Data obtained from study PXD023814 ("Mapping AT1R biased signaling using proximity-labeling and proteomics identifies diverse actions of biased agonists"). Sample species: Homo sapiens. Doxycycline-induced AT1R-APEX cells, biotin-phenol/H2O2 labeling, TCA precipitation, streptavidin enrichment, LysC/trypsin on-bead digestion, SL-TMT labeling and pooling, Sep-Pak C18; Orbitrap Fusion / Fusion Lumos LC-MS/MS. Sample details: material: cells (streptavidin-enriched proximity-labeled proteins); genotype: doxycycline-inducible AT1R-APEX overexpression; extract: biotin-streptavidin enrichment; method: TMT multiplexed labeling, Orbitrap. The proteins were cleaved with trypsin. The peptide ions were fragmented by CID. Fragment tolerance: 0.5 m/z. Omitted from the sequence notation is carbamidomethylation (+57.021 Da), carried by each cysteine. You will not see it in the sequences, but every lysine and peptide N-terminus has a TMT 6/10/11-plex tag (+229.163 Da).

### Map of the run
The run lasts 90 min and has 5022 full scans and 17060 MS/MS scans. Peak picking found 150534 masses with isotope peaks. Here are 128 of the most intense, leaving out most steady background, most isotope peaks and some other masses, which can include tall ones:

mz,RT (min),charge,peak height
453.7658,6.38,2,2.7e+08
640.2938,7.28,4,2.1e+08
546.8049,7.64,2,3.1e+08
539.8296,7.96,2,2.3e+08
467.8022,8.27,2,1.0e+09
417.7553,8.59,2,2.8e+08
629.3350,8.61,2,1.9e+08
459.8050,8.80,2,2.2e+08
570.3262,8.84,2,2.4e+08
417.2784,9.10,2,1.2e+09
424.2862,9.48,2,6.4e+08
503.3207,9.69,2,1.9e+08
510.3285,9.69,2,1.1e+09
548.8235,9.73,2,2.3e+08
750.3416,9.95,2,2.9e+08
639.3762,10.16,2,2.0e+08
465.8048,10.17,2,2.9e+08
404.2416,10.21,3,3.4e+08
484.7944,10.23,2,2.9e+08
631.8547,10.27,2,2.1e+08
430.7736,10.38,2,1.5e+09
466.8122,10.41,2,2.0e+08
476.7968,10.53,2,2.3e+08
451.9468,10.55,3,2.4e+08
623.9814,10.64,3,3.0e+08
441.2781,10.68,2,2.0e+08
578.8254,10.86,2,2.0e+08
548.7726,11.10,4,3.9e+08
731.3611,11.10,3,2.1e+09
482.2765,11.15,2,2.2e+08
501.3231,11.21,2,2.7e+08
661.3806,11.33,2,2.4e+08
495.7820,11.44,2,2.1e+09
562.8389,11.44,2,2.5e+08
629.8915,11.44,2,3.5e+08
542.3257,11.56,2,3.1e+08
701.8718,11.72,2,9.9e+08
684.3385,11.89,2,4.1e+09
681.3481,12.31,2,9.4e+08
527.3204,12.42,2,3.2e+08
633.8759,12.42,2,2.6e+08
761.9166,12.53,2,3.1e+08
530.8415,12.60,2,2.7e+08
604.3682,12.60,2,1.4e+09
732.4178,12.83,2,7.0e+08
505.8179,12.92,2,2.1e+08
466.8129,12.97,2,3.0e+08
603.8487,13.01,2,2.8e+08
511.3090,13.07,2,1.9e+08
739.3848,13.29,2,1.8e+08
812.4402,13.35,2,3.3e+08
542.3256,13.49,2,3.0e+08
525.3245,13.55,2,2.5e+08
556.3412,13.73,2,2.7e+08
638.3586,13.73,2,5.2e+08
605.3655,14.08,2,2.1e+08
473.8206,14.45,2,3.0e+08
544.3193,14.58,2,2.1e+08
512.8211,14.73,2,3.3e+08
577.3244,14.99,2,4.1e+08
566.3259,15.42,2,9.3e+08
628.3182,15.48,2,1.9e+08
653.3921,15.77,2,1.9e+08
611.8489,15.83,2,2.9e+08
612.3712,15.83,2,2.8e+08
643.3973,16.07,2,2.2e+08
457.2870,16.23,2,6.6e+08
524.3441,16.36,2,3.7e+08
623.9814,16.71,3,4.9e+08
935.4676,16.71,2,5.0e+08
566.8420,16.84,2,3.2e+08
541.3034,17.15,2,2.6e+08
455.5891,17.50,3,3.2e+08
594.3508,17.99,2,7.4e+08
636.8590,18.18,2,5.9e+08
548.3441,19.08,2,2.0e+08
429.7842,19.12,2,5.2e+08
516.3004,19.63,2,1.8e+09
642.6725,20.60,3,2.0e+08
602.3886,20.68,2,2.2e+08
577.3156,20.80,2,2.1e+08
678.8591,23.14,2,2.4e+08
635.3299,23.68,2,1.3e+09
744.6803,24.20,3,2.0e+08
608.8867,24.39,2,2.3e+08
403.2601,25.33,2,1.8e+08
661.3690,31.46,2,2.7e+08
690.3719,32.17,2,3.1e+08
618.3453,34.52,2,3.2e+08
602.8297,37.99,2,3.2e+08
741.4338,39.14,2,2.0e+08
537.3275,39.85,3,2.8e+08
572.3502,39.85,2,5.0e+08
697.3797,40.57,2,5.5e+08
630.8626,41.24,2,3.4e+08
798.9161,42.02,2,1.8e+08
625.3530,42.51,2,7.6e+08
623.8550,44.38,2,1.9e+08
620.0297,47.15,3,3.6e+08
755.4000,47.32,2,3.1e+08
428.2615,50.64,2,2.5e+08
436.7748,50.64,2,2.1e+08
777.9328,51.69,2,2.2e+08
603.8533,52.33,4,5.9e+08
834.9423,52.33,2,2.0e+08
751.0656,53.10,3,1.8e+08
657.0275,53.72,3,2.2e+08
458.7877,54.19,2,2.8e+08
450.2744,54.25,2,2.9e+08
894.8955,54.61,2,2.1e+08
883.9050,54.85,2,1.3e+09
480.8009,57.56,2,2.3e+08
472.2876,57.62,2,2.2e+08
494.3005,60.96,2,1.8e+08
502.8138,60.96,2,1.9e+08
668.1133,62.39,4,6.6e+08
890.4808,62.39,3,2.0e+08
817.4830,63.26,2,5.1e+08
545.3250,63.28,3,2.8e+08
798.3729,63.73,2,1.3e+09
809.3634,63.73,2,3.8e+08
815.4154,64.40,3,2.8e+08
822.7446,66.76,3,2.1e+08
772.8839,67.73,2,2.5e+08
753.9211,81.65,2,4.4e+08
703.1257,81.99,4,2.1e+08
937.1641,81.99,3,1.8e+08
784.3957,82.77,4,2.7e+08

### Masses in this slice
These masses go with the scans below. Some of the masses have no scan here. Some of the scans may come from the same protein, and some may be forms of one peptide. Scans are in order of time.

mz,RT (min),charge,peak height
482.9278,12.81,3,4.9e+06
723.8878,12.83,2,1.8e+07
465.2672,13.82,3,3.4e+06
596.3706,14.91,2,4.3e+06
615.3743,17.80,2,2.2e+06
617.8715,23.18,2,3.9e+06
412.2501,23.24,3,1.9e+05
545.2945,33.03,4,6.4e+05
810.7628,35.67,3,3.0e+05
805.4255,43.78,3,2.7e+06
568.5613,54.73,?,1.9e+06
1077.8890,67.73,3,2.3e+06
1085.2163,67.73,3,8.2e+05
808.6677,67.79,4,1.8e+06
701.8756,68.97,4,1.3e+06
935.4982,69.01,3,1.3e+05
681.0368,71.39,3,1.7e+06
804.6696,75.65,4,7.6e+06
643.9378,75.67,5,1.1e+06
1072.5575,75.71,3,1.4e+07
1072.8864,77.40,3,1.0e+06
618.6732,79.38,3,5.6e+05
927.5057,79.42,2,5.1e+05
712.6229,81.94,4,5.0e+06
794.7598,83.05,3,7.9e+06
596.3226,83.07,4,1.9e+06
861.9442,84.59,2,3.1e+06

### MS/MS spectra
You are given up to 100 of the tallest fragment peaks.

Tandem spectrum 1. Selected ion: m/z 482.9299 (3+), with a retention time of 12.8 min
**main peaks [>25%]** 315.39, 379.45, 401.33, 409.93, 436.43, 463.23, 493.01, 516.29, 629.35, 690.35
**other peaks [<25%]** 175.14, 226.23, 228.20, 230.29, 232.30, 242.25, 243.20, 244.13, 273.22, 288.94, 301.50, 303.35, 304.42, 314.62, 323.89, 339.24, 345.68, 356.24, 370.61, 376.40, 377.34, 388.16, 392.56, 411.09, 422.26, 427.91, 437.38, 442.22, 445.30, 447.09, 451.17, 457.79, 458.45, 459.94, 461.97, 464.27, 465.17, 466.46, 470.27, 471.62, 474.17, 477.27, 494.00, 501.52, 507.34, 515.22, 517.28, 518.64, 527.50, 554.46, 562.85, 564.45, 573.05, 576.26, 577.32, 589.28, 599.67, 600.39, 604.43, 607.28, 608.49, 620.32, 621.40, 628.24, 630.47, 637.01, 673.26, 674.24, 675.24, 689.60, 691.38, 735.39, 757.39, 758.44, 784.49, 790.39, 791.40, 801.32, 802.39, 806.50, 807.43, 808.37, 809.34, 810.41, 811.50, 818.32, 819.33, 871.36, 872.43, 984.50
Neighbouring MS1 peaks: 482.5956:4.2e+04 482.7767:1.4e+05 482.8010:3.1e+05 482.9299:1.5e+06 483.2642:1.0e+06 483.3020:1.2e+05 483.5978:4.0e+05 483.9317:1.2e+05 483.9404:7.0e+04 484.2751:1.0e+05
ID: SAGAIQNLCAGR (very high)
Marked peaks: 175.14 y_1; 232.30 y_4²⁺ or y_2; 315.39 b_5²⁺; 345.68 y_6²⁺; 379.45 b_6²⁺; 409.93 y_7²⁺; 436.43 b_7²⁺; 445.30 b_3; 463.23 y_4; 464.27 y_4 M+1; 493.01 b_8²⁺; 516.29 b_4; 517.28 b_4 M+1; 573.05 b_9²⁺; 576.26 y_5; 577.32 y_5 M+1; 629.35 b_5; 630.47 b_5 M+1; 690.35 y_6; 691.38 y_6 M+1; 757.39 b_6; 758.44 b_6 M+1; 818.32 y_7; 819.33 y_7 M+1; 871.36 b_7; 872.43 b_7 M+1

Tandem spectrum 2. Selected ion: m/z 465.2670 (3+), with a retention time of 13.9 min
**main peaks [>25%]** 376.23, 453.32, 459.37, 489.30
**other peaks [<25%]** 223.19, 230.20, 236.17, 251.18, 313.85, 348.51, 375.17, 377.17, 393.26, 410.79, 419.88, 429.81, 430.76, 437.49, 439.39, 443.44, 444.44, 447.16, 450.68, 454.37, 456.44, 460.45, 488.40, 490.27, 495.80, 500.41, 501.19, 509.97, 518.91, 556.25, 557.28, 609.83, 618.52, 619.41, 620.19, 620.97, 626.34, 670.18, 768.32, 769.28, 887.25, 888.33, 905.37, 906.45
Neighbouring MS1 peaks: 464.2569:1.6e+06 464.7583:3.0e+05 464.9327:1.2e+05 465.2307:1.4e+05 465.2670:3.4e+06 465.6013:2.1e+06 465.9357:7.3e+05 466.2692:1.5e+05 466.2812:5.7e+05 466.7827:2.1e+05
ID: YYPDHIK (very high)
Marked peaks: 313.85 y_3²⁺; 376.23 y_1; 377.17 y_1 M+1; 393.26 b_1; 419.88 y_5²⁺; 444.44 b_5-H2O²⁺; 453.32 b_5²⁺; 459.37 p-H2O³⁺; 489.30 y_2; 490.27 y_2 M+1; 509.97 b_6²⁺; 556.25 b_2; 557.28 b_2 M+1; 768.32 b_4; 769.28 b_4 M+1; 905.37 b_5; 906.45 b_5 M+1

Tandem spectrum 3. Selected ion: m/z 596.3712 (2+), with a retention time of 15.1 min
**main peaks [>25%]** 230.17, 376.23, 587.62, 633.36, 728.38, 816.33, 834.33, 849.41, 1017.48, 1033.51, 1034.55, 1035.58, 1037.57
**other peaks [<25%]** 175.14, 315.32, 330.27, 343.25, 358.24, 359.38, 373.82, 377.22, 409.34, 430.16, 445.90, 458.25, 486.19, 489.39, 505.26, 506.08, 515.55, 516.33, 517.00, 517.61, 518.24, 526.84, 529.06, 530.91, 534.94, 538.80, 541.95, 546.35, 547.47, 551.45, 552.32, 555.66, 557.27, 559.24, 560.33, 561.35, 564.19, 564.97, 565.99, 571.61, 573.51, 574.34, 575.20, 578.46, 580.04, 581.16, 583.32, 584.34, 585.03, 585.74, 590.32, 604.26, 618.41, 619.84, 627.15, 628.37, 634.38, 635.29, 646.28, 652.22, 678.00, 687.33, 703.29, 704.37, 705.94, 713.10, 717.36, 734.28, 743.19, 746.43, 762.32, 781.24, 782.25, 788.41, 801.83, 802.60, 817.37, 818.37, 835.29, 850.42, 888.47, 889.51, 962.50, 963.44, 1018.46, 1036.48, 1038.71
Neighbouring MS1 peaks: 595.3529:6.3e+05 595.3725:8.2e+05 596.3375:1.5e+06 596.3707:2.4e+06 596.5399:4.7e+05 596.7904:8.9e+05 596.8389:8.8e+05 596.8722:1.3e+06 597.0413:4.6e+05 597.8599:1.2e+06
ID: ISESGIK (very high)
Marked peaks: 343.25 b_1; 358.24 y_1-H2O; 376.23 y_1; 377.22 y_1 M+1; 430.16 b_2; 489.39 y_2; 546.35 y_3; 559.24 b_3; 587.62 p-H2O²⁺; 628.37 b_4-H2O; 633.36 y_4; 634.38 y_4 M+1; 646.28 b_4; 703.29 b_5; 704.37 b_5 M+1; 762.32 y_5; 788.41 a_6; 816.33 b_6; 849.41 y_6; 850.42 y_6 M+1

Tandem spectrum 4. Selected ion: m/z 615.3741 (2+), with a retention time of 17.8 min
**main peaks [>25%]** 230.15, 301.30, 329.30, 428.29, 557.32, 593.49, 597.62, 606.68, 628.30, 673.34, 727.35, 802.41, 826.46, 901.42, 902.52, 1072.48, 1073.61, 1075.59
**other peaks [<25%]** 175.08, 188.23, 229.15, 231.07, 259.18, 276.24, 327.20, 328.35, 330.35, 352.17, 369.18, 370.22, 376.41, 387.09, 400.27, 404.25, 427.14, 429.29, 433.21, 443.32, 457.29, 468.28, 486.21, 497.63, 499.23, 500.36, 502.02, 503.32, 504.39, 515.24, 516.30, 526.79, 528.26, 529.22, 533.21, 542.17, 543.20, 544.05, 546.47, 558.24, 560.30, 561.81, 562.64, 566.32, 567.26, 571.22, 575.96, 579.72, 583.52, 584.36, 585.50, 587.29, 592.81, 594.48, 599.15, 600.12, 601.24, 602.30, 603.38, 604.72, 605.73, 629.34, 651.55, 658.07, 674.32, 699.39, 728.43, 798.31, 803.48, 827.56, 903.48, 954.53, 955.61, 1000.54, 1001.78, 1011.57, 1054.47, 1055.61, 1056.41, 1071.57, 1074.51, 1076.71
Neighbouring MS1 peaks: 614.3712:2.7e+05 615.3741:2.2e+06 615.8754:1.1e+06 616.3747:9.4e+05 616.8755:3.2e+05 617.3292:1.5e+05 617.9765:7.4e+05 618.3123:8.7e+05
ID: VVEAVVQTR (very high)
Marked peaks: 175.08 y_1; 259.18 y_2-NH3; 276.24 y_2; 301.30 a_1; 329.30 b_1; 400.27 a_2; 404.25 y_3; 428.29 b_2; 429.29 b_2 M+1; 486.21 y_4-NH3; 503.32 y_4; 504.39 y_4 M+1; 557.32 b_3; 558.24 b_3 M+1; 584.36 y_5-H2O; 602.30 y_5; 603.38 y_5 M+1; 606.68 p-H2O²⁺; 628.30 b_4; 629.34 b_4 M+1; 673.34 y_6; 674.32 y_6 M+1; 699.39 a_5; 727.35 b_5; 728.43 b_5 M+1; 802.41 y_7; 803.48 y_7 M+1; 826.46 b_6; 827.56 b_6 M+1; 901.42 y_8; 902.52 y_8 M+1; 954.53 b_7; 955.61 b_7 M+1; 1055.61 b_8

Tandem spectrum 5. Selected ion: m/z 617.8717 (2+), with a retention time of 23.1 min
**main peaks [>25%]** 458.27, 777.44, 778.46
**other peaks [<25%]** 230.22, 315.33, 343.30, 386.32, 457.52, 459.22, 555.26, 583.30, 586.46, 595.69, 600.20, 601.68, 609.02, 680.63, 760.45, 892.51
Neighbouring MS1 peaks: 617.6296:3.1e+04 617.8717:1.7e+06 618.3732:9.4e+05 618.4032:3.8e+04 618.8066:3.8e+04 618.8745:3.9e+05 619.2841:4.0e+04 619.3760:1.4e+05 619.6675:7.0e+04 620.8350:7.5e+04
ID: LDPPPPITR (very high)
Marked peaks: 343.30 b_1; 458.27 b_2; 459.22 b_2 M+1; 609.02 p-H2O²⁺; 777.44 y_7; 778.46 y_7 M+1

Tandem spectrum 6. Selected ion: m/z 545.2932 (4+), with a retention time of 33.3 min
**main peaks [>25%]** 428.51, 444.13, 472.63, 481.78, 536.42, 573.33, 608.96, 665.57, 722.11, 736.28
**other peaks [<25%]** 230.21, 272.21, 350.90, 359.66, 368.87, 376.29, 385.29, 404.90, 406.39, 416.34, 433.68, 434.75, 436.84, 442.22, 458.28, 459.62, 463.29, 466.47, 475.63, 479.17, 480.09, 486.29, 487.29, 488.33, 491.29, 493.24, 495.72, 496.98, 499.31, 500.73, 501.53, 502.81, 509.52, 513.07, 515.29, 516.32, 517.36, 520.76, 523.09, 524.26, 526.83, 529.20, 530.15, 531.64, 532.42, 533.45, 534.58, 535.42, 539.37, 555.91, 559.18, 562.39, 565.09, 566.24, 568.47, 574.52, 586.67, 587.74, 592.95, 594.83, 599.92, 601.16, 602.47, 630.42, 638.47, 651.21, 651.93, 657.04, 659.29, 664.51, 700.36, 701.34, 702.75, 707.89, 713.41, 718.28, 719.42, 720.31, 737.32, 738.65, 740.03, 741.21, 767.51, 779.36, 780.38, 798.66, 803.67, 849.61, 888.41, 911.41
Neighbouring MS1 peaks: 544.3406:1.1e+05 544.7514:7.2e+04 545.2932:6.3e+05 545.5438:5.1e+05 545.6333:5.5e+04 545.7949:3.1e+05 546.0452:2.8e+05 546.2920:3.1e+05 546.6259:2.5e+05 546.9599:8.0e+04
ID: LN[+0.9840]GPQDHSHLLYSTIPR (very high)
Marked peaks: 272.21 y_2; 385.29 y_3; 444.13 b_10³⁺; 458.28 b_2; 481.78 y_8²⁺; 486.29 y_4; 515.29 b_3; 565.09 b_13³⁺; 573.33 y_5; 599.92 b_9-H2O²⁺; 608.96 b_9²⁺; 665.57 b_10²⁺; 722.11 b_11²⁺; 736.28 y_6; 737.32 y_6 M+1; 803.67 b_12²⁺

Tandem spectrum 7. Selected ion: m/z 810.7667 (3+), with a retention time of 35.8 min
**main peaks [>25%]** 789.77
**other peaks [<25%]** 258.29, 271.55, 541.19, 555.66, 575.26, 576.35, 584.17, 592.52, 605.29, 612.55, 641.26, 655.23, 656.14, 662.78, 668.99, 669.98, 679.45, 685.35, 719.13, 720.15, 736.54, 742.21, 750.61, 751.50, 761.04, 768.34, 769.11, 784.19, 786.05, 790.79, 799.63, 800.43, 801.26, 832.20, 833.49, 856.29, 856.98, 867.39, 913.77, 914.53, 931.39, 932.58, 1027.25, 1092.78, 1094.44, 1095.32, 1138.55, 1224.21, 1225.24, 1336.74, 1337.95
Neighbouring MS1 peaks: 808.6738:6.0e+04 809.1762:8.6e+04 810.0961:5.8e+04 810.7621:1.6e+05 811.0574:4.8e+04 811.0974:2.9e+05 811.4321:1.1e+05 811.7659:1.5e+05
ID: ERPALNAQGGIYVINPEM[+15.9949]GR (very high)
Marked peaks: 605.29 y_5; 612.55 b_10²⁺; 668.99 b_11²⁺; 719.13 y_6; 750.61 b_12²⁺; 761.04 y_14²⁺; 832.20 y_7; 856.98 b_14²⁺; 913.77 b_15²⁺; 931.39 y_8; 932.58 y_8 M+1; 1094.44 y_9; 1095.32 y_9 M+1; 1336.74 b_11

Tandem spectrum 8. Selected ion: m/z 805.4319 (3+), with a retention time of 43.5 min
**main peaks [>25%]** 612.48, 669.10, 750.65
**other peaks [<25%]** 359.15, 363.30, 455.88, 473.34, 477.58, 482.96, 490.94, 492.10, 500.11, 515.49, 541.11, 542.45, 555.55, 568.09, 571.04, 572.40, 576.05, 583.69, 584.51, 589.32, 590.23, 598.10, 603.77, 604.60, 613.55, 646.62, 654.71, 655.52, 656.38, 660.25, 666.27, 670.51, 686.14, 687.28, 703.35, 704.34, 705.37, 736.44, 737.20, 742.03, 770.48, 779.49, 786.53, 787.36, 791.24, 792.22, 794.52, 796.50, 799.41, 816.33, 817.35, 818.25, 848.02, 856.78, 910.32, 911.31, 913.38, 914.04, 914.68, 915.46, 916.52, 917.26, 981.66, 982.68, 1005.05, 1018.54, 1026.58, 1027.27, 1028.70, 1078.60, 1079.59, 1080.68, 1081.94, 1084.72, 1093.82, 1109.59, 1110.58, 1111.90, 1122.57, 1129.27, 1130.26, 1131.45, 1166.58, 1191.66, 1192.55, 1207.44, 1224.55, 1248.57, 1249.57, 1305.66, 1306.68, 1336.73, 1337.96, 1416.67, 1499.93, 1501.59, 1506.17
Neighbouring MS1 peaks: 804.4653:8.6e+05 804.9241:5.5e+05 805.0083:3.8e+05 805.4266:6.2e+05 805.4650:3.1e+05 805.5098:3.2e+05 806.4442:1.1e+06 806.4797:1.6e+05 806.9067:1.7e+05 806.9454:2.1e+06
Against scan 7, this peptide measures about 16.00 Da lighter. The peaks in common include scan 7's b_11, b_11²⁺, b_12²⁺, b_14²⁺ and b_15²⁺. Moved by the same mass: that scan's y_5 to 589.32, y_6 to 703.35, y_7 to 816.33, y_8 to 915.46, y_9 to 1078.60.
ID: ERPALNAQGGIYVINPEMGR (very high)
Marked peaks: 359.15 b_1; 363.30 y_3; 515.49 b_2; 555.55 b_8²⁺; 589.32 y_5; 590.23 y_5 M+1; 612.48 b_3 or b_10²⁺; 655.52 a_4; 669.10 b_11²⁺; 703.35 y_6; 704.34 y_6 M+1; 750.65 b_12²⁺; 779.49 b_5-NH3; 796.50 b_5; 816.33 y_7; 817.35 y_7 M+1; 856.78 b_14²⁺; 913.38 b_15²⁺; 915.46 y_8; 916.52 y_8 M+1; 981.66 b_7; 982.68 b_7 M+1; 1026.58 b_17²⁺; 1028.70 y_19²⁺; 1078.60 y_9; 1109.59 b_8; 1191.66 y_10; 1192.55 y_10 M+1; 1248.57 y_11; 1249.57 y_11 M+1; 1305.66 y_12; 1336.73 b_11; 1499.93 b_12

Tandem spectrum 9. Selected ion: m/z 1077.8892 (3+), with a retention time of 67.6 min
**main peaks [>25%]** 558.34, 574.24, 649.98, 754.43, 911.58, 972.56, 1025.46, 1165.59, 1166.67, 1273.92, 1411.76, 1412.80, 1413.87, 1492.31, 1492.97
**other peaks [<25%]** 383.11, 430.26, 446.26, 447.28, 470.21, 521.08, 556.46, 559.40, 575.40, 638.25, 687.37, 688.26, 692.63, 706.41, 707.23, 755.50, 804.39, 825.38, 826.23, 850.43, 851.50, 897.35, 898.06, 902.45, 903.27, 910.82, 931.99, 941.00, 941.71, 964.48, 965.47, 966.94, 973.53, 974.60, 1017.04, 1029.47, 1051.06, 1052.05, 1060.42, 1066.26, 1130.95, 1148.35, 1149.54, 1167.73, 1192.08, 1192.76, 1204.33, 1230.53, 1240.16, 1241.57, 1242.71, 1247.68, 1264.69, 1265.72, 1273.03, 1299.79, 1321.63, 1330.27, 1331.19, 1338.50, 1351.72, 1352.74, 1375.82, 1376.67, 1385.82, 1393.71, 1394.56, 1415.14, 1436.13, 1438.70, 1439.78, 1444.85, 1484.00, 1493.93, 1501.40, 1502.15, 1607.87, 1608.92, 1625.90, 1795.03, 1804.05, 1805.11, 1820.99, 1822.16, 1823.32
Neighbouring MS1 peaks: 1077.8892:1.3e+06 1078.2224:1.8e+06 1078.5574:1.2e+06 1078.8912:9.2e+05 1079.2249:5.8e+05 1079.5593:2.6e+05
ID: TVQPVAM[+15.9949]GPDGLPVDASSVSNNYIQTLGR (very high)
Marked peaks: 430.26 b_2; 446.26 y_4; 447.28 y_4 M+1; 558.34 b_3; 559.40 b_3 M+1; 574.24 y_5; 575.40 y_5 M+1; 649.98 b_11²⁺; 687.37 y_6; 688.26 y_6 M+1; 706.41 b_12²⁺; 754.43 b_5; 825.38 b_6; 826.23 b_6 M+1; 850.43 y_7; 851.50 y_7 M+1; 897.35 b_16²⁺; 902.45 y_17-NH3²⁺ or y_17-H2O²⁺; 910.82 y_17²⁺; 931.99 b_17-H2O²⁺; 941.00 b_17²⁺; 964.48 y_8; 965.47 y_8 M+1; 972.56 b_7; 973.53 b_7 M+1; 1029.47 b_8; 1130.95 y_22²⁺; 1165.59 y_10; 1166.67 y_10 M+1; 1204.33 y_23²⁺; 1230.53 y_24-H2O²⁺; 1241.57 b_10; 1247.68 y_11-NH3; 1264.69 y_11; 1265.72 y_11 M+1; 1273.03 b_23²⁺; 1351.72 y_12; 1352.74 y_12 M+1; 1411.76 b_12; 1412.80 b_12 M+1; 1438.70 y_13; 1439.78 y_13 M+1; 1607.87 b_14; 1820.99 y_17; 1822.16 y_17 M+1

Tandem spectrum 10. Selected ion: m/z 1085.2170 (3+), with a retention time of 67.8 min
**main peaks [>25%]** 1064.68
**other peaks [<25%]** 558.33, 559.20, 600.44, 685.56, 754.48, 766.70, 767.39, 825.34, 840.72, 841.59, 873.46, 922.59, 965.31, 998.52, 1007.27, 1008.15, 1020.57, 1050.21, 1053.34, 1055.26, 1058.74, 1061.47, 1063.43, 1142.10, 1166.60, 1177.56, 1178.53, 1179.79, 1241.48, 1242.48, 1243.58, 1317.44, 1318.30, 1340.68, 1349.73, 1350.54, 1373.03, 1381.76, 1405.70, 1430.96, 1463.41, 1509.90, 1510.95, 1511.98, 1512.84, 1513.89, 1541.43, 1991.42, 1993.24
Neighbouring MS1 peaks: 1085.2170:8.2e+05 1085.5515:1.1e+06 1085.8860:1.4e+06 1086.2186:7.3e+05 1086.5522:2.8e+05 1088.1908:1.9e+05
ID: TVQPVAM[+15.9949]GPDGLPVDASSVSNNYIQTLGR with a sodium ion in place of a proton (+21.982 Da); the site is not settled (low)
Marked peaks: 558.33 b_3; 559.20 b_3 M+1; 1007.27 y_19²⁺; 1064.68 y_20²⁺; 1509.90 y_14

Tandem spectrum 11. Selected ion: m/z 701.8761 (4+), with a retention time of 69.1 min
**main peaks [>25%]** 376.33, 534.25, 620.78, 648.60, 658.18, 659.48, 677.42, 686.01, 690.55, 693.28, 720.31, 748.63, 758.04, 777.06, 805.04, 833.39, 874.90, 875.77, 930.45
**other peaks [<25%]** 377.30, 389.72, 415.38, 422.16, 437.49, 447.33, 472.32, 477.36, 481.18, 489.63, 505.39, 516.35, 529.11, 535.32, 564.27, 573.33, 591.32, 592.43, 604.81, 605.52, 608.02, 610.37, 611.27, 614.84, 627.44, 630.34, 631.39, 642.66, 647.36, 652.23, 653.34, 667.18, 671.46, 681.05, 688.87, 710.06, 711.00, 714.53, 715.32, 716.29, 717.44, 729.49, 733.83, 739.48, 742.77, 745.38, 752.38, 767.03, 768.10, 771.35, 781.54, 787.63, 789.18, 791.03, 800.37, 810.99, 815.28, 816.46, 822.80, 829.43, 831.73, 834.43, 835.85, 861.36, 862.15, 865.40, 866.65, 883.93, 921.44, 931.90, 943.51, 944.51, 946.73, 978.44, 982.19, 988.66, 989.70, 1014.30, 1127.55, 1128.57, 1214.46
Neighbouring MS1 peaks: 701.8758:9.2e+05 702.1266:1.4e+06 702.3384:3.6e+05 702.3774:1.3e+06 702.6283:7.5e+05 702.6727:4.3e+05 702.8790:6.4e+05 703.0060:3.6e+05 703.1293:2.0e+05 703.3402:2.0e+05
ID: AQTEGINISEEALNHLGEIGTK, carrying a sodium ion in place of a proton (+21.982 Da) at an undetermined site (high)
Marked peaks: 376.33 y_1; 377.30 y_1 M+1; 477.36 y_2; 516.35 y_3-H2O; 534.25 y_3; 535.32 y_3 M+1; 630.34 y_4-NH3; 647.36 y_4; 716.29 b_5; 717.44 b_5 M+1; 767.03 y_12²⁺; 829.43 b_6; 833.39 y_6; 834.43 y_6 M+1; 861.36 b_14²⁺; 874.90 y_14²⁺; 930.45 b_15²⁺; 943.51 b_7; 944.51 b_7 M+1; 988.66 y_16²⁺

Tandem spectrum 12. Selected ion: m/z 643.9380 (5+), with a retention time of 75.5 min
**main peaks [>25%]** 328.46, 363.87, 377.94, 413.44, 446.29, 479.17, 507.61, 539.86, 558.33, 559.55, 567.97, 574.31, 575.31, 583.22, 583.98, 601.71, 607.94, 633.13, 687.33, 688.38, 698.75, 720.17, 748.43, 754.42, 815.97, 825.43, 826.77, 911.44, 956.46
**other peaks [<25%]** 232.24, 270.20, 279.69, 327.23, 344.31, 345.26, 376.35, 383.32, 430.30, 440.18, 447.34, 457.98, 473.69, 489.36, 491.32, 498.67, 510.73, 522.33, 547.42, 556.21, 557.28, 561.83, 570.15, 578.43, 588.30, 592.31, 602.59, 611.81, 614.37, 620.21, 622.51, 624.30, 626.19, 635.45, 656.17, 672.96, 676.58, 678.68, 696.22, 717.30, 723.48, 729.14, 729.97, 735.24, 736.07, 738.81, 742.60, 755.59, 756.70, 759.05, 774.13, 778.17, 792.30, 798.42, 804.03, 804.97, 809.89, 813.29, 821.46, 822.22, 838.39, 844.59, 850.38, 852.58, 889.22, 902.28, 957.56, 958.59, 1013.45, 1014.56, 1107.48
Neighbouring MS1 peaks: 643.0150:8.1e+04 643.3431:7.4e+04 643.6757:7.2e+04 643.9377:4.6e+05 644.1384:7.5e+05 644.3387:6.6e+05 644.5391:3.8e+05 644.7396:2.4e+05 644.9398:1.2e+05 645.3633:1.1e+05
Compared with scan 9, this peptide measures about 15.99 Da lighter. Recurring here: scan 9's b_2, b_3, b_5, b_6, y_4, y_5, y_6 and y_7. Shifted by that mass: that scan's b_7 to 956.46, b_8 to 1013.45.
ID: TVQPVAMGPDGLPVDASSVSNNYIQTLGR (very high)
Marked peaks: 232.24 y_2; 345.26 y_3; 430.30 b_2; 446.29 y_4; 557.28 y_5-NH3; 558.33 b_3; 574.31 y_5; 575.31 y_5 M+1; 583.22 y_10²⁺; 687.33 y_6; 688.38 y_6 M+1; 754.42 b_5; 825.43 b_6; 850.38 y_7; 911.44 y_17²⁺; 956.46 b_7; 957.56 b_7 M+1; 1013.45 b_8; 1014.56 b_8 M+1

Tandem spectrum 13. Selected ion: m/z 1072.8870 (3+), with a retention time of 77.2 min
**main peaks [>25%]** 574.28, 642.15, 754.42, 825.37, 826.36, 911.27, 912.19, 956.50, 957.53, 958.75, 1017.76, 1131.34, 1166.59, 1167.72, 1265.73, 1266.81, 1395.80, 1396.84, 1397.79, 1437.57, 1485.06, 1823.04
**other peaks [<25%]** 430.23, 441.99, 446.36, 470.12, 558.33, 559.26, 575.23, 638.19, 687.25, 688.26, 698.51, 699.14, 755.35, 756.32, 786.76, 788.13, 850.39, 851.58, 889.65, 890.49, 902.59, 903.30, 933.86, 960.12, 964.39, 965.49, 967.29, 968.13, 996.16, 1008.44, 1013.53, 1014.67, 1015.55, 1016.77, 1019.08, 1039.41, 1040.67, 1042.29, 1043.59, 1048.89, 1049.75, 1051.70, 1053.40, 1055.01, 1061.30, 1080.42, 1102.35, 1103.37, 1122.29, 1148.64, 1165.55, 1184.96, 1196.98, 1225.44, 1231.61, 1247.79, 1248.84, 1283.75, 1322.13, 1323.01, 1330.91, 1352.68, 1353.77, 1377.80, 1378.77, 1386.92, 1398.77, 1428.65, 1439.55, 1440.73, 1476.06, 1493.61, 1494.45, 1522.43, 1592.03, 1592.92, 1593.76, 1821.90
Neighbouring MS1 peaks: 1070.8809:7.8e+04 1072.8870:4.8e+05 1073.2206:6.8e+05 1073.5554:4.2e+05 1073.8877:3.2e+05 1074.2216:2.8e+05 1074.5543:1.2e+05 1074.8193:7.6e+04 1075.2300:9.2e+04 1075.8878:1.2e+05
Compared with scan 12, this peptide measures about 0.99 Da heavier. Shared peaks include scan 12's b_6, b_7, b_8, y_4, y_5, y_6, y_7 and y_17²⁺.
ID: TVQPVAMGPDGLPVDASSVSNN[+0.9840]YIQTLGR (low); else TVQPVAMGPDGLPVDASSVSN[+0.9840]NYIQTLGR (very low)
The fragments leave the site open.
Marked peaks (best match): 430.23 b_2; 446.36 y_4; 558.33 b_3; 559.26 b_3 M+1; 574.28 y_5; 575.23 y_5 M+1; 687.25 y_6; 688.26 y_6 M+1; 754.42 b_5; 825.37 b_6; 850.39 y_7; 889.65 b_16²⁺; 902.59 y_17-H2O²⁺; 911.27 y_17²⁺; 956.50 b_7; 965.49 y_8; 1013.53 b_8; 1131.34 y_22²⁺; 1148.64 y_10-H2O; 1166.59 y_10; 1167.72 y_10 M+1; 1265.73 b_23²⁺ or y_11; 1322.13 b_24²⁺; 1352.68 y_12; 1353.77 y_12 M+1; 1395.80 b_12; 1439.55 y_13; 1440.73 y_13 M+1; 1821.90 y_17

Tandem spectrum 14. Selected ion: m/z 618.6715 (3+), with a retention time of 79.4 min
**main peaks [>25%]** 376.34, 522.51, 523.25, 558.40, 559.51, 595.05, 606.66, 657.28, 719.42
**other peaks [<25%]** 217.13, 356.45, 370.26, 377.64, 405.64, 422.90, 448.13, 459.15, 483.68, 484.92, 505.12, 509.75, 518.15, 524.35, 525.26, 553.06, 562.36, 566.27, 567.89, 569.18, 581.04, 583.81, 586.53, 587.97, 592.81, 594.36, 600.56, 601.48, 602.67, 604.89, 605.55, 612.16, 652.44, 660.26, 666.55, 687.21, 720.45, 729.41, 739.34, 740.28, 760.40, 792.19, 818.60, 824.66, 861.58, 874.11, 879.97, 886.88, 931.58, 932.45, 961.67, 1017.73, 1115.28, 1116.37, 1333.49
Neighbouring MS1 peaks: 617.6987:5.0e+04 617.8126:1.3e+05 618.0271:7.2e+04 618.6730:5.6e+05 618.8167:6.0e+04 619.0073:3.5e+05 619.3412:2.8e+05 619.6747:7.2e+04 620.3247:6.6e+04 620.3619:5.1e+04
ID: NDFIPDLASEFK (very high)
Marked peaks: 370.26 y_4²⁺; 376.34 y_1; 405.64 y_5²⁺; 459.15 b_2; 522.51 b_7²⁺; 523.25 y_2; 524.35 y_2 M+1; 558.40 b_8²⁺; 592.81 b_9-H2O²⁺; 652.44 y_3; 657.28 b_10-H2O²⁺; 666.55 b_10²⁺; 719.42 b_4; 720.45 b_4 M+1; 739.34 y_4; 931.58 b_6

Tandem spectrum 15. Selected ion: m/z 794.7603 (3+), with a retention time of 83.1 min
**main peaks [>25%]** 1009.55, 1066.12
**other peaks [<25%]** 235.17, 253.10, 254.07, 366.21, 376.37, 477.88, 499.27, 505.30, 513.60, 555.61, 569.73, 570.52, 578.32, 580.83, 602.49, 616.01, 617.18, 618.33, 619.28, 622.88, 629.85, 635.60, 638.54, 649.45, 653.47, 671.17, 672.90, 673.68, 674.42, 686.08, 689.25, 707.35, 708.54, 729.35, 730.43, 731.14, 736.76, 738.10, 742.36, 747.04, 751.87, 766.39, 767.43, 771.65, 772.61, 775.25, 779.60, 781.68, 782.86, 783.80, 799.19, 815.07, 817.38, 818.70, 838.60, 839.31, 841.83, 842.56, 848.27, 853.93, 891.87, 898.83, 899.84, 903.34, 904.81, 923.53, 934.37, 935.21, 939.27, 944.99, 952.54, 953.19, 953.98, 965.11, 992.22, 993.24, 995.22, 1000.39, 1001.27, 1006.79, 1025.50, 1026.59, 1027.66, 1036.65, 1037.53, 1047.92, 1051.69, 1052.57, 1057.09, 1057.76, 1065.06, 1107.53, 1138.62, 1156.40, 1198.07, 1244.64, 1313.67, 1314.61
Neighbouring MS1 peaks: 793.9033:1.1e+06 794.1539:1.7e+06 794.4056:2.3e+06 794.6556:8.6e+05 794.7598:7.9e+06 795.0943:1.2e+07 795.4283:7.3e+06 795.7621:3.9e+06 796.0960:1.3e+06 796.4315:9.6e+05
ID: MEIVDHALHALTDEVIIPH (very high)
Marked peaks: 235.17 y_2-H2O; 253.10 y_2; 477.88 b_6²⁺; 578.32 y_5; 638.54 b_9²⁺; 730.43 b_11²⁺; 817.38 b_5; 838.60 b_13²⁺; 903.34 b_14²⁺; 923.53 y_8; 952.54 b_15²⁺; 1036.65 y_9; 1107.53 y_10; 1138.62 b_8

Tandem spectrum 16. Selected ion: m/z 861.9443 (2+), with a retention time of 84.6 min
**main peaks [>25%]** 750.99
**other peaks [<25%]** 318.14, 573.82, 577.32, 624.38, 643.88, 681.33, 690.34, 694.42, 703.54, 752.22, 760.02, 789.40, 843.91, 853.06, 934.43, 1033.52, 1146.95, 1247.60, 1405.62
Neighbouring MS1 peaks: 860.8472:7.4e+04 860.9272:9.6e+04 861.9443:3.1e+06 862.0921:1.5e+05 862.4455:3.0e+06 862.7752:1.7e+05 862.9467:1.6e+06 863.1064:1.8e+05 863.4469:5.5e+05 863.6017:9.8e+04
ID: DMDLTEVITGTLW (high)
Marked peaks: 318.14 y_2; 577.32 y_5; 690.34 y_6; 760.02 b_12²⁺; 789.40 y_7; 853.06 p-H2O²⁺; 934.43 b_6; 1033.52 b_7; 1405.62 b_11

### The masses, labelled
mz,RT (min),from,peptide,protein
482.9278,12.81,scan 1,SAGAIQNLCAGR,CTNND1
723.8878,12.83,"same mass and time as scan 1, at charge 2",SAGAIQNLCAGR,CTNND1
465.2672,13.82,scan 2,YYPDHIK,TMTC3
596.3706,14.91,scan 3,ISESGIK,EXOC4
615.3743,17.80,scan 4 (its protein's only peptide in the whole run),VVEAVVQTR,KANK1 (rests on one peptide)
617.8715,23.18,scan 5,LDPPPPITR,C1orf226
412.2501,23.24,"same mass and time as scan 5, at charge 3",LDPPPPITR,C1orf226
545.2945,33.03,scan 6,LN[+0.9840]GPQDHSHLLYSTIPR,CTNND1
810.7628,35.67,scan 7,ERPALNAQGGIYVINPEM[+15.9949]GR,MFAP3
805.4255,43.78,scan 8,ERPALNAQGGIYVINPEMGR,MFAP3
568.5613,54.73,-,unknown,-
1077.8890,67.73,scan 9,TVQPVAM[+15.9949]GPDGLPVDASSVSNNYIQTLGR,CTNND1
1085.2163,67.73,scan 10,"TVQPVAM[+15.9949]GPDGLPVDASSVSNNYIQTLGR plus a sodium ion in place of a proton (+21.982 Da), site not determined (only a guess)","CTNND1, if the peptide is right"
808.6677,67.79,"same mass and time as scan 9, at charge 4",TVQPVAM[+15.9949]GPDGLPVDASSVSNNYIQTLGR,CTNND1
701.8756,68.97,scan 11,"AQTEGINISEEALNHLGEIGTK plus a sodium ion in place of a proton (+21.982 Da), site not determined",RUVBL1
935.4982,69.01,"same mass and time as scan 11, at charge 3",AQTEGINISEEALNHLGEIGTK + a sodium ion in place of a proton (+21.982 Da) (site open),RUVBL1
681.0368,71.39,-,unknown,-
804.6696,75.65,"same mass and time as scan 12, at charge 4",TVQPVAMGPDGLPVDASSVSNNYIQTLGR,CTNND1
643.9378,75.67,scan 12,TVQPVAMGPDGLPVDASSVSNNYIQTLGR,CTNND1
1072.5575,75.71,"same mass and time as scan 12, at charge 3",TVQPVAMGPDGLPVDASSVSNNYIQTLGR,CTNND1
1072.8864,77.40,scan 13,TVQPVAMGPDGLPVDASSVSNN[+0.9840]YIQTLGR (site uncertain),CTNND1
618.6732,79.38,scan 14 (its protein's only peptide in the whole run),NDFIPDLASEFK,CPAP (rests on one peptide)
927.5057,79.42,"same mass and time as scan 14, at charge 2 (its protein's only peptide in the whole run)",NDFIPDLASEFK,CPAP (rests on one peptide)
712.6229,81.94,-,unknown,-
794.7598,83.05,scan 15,MEIVDHALHALTDEVIIPH,CTNND1
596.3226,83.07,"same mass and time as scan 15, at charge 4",MEIVDHALHALTDEVIIPH,CTNND1
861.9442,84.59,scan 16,DMDLTEVITGTLW,CTNND1

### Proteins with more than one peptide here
- Scans 1, 6, 9, 12, 13, 15 and 16: 5 peptides of Catenin delta-1 (CTNND1, O60716). These scans cover residues 85-101, 152-180, 465-477, 487-505 and 684-695 of its 968 residues. Scan 10 may belong here too.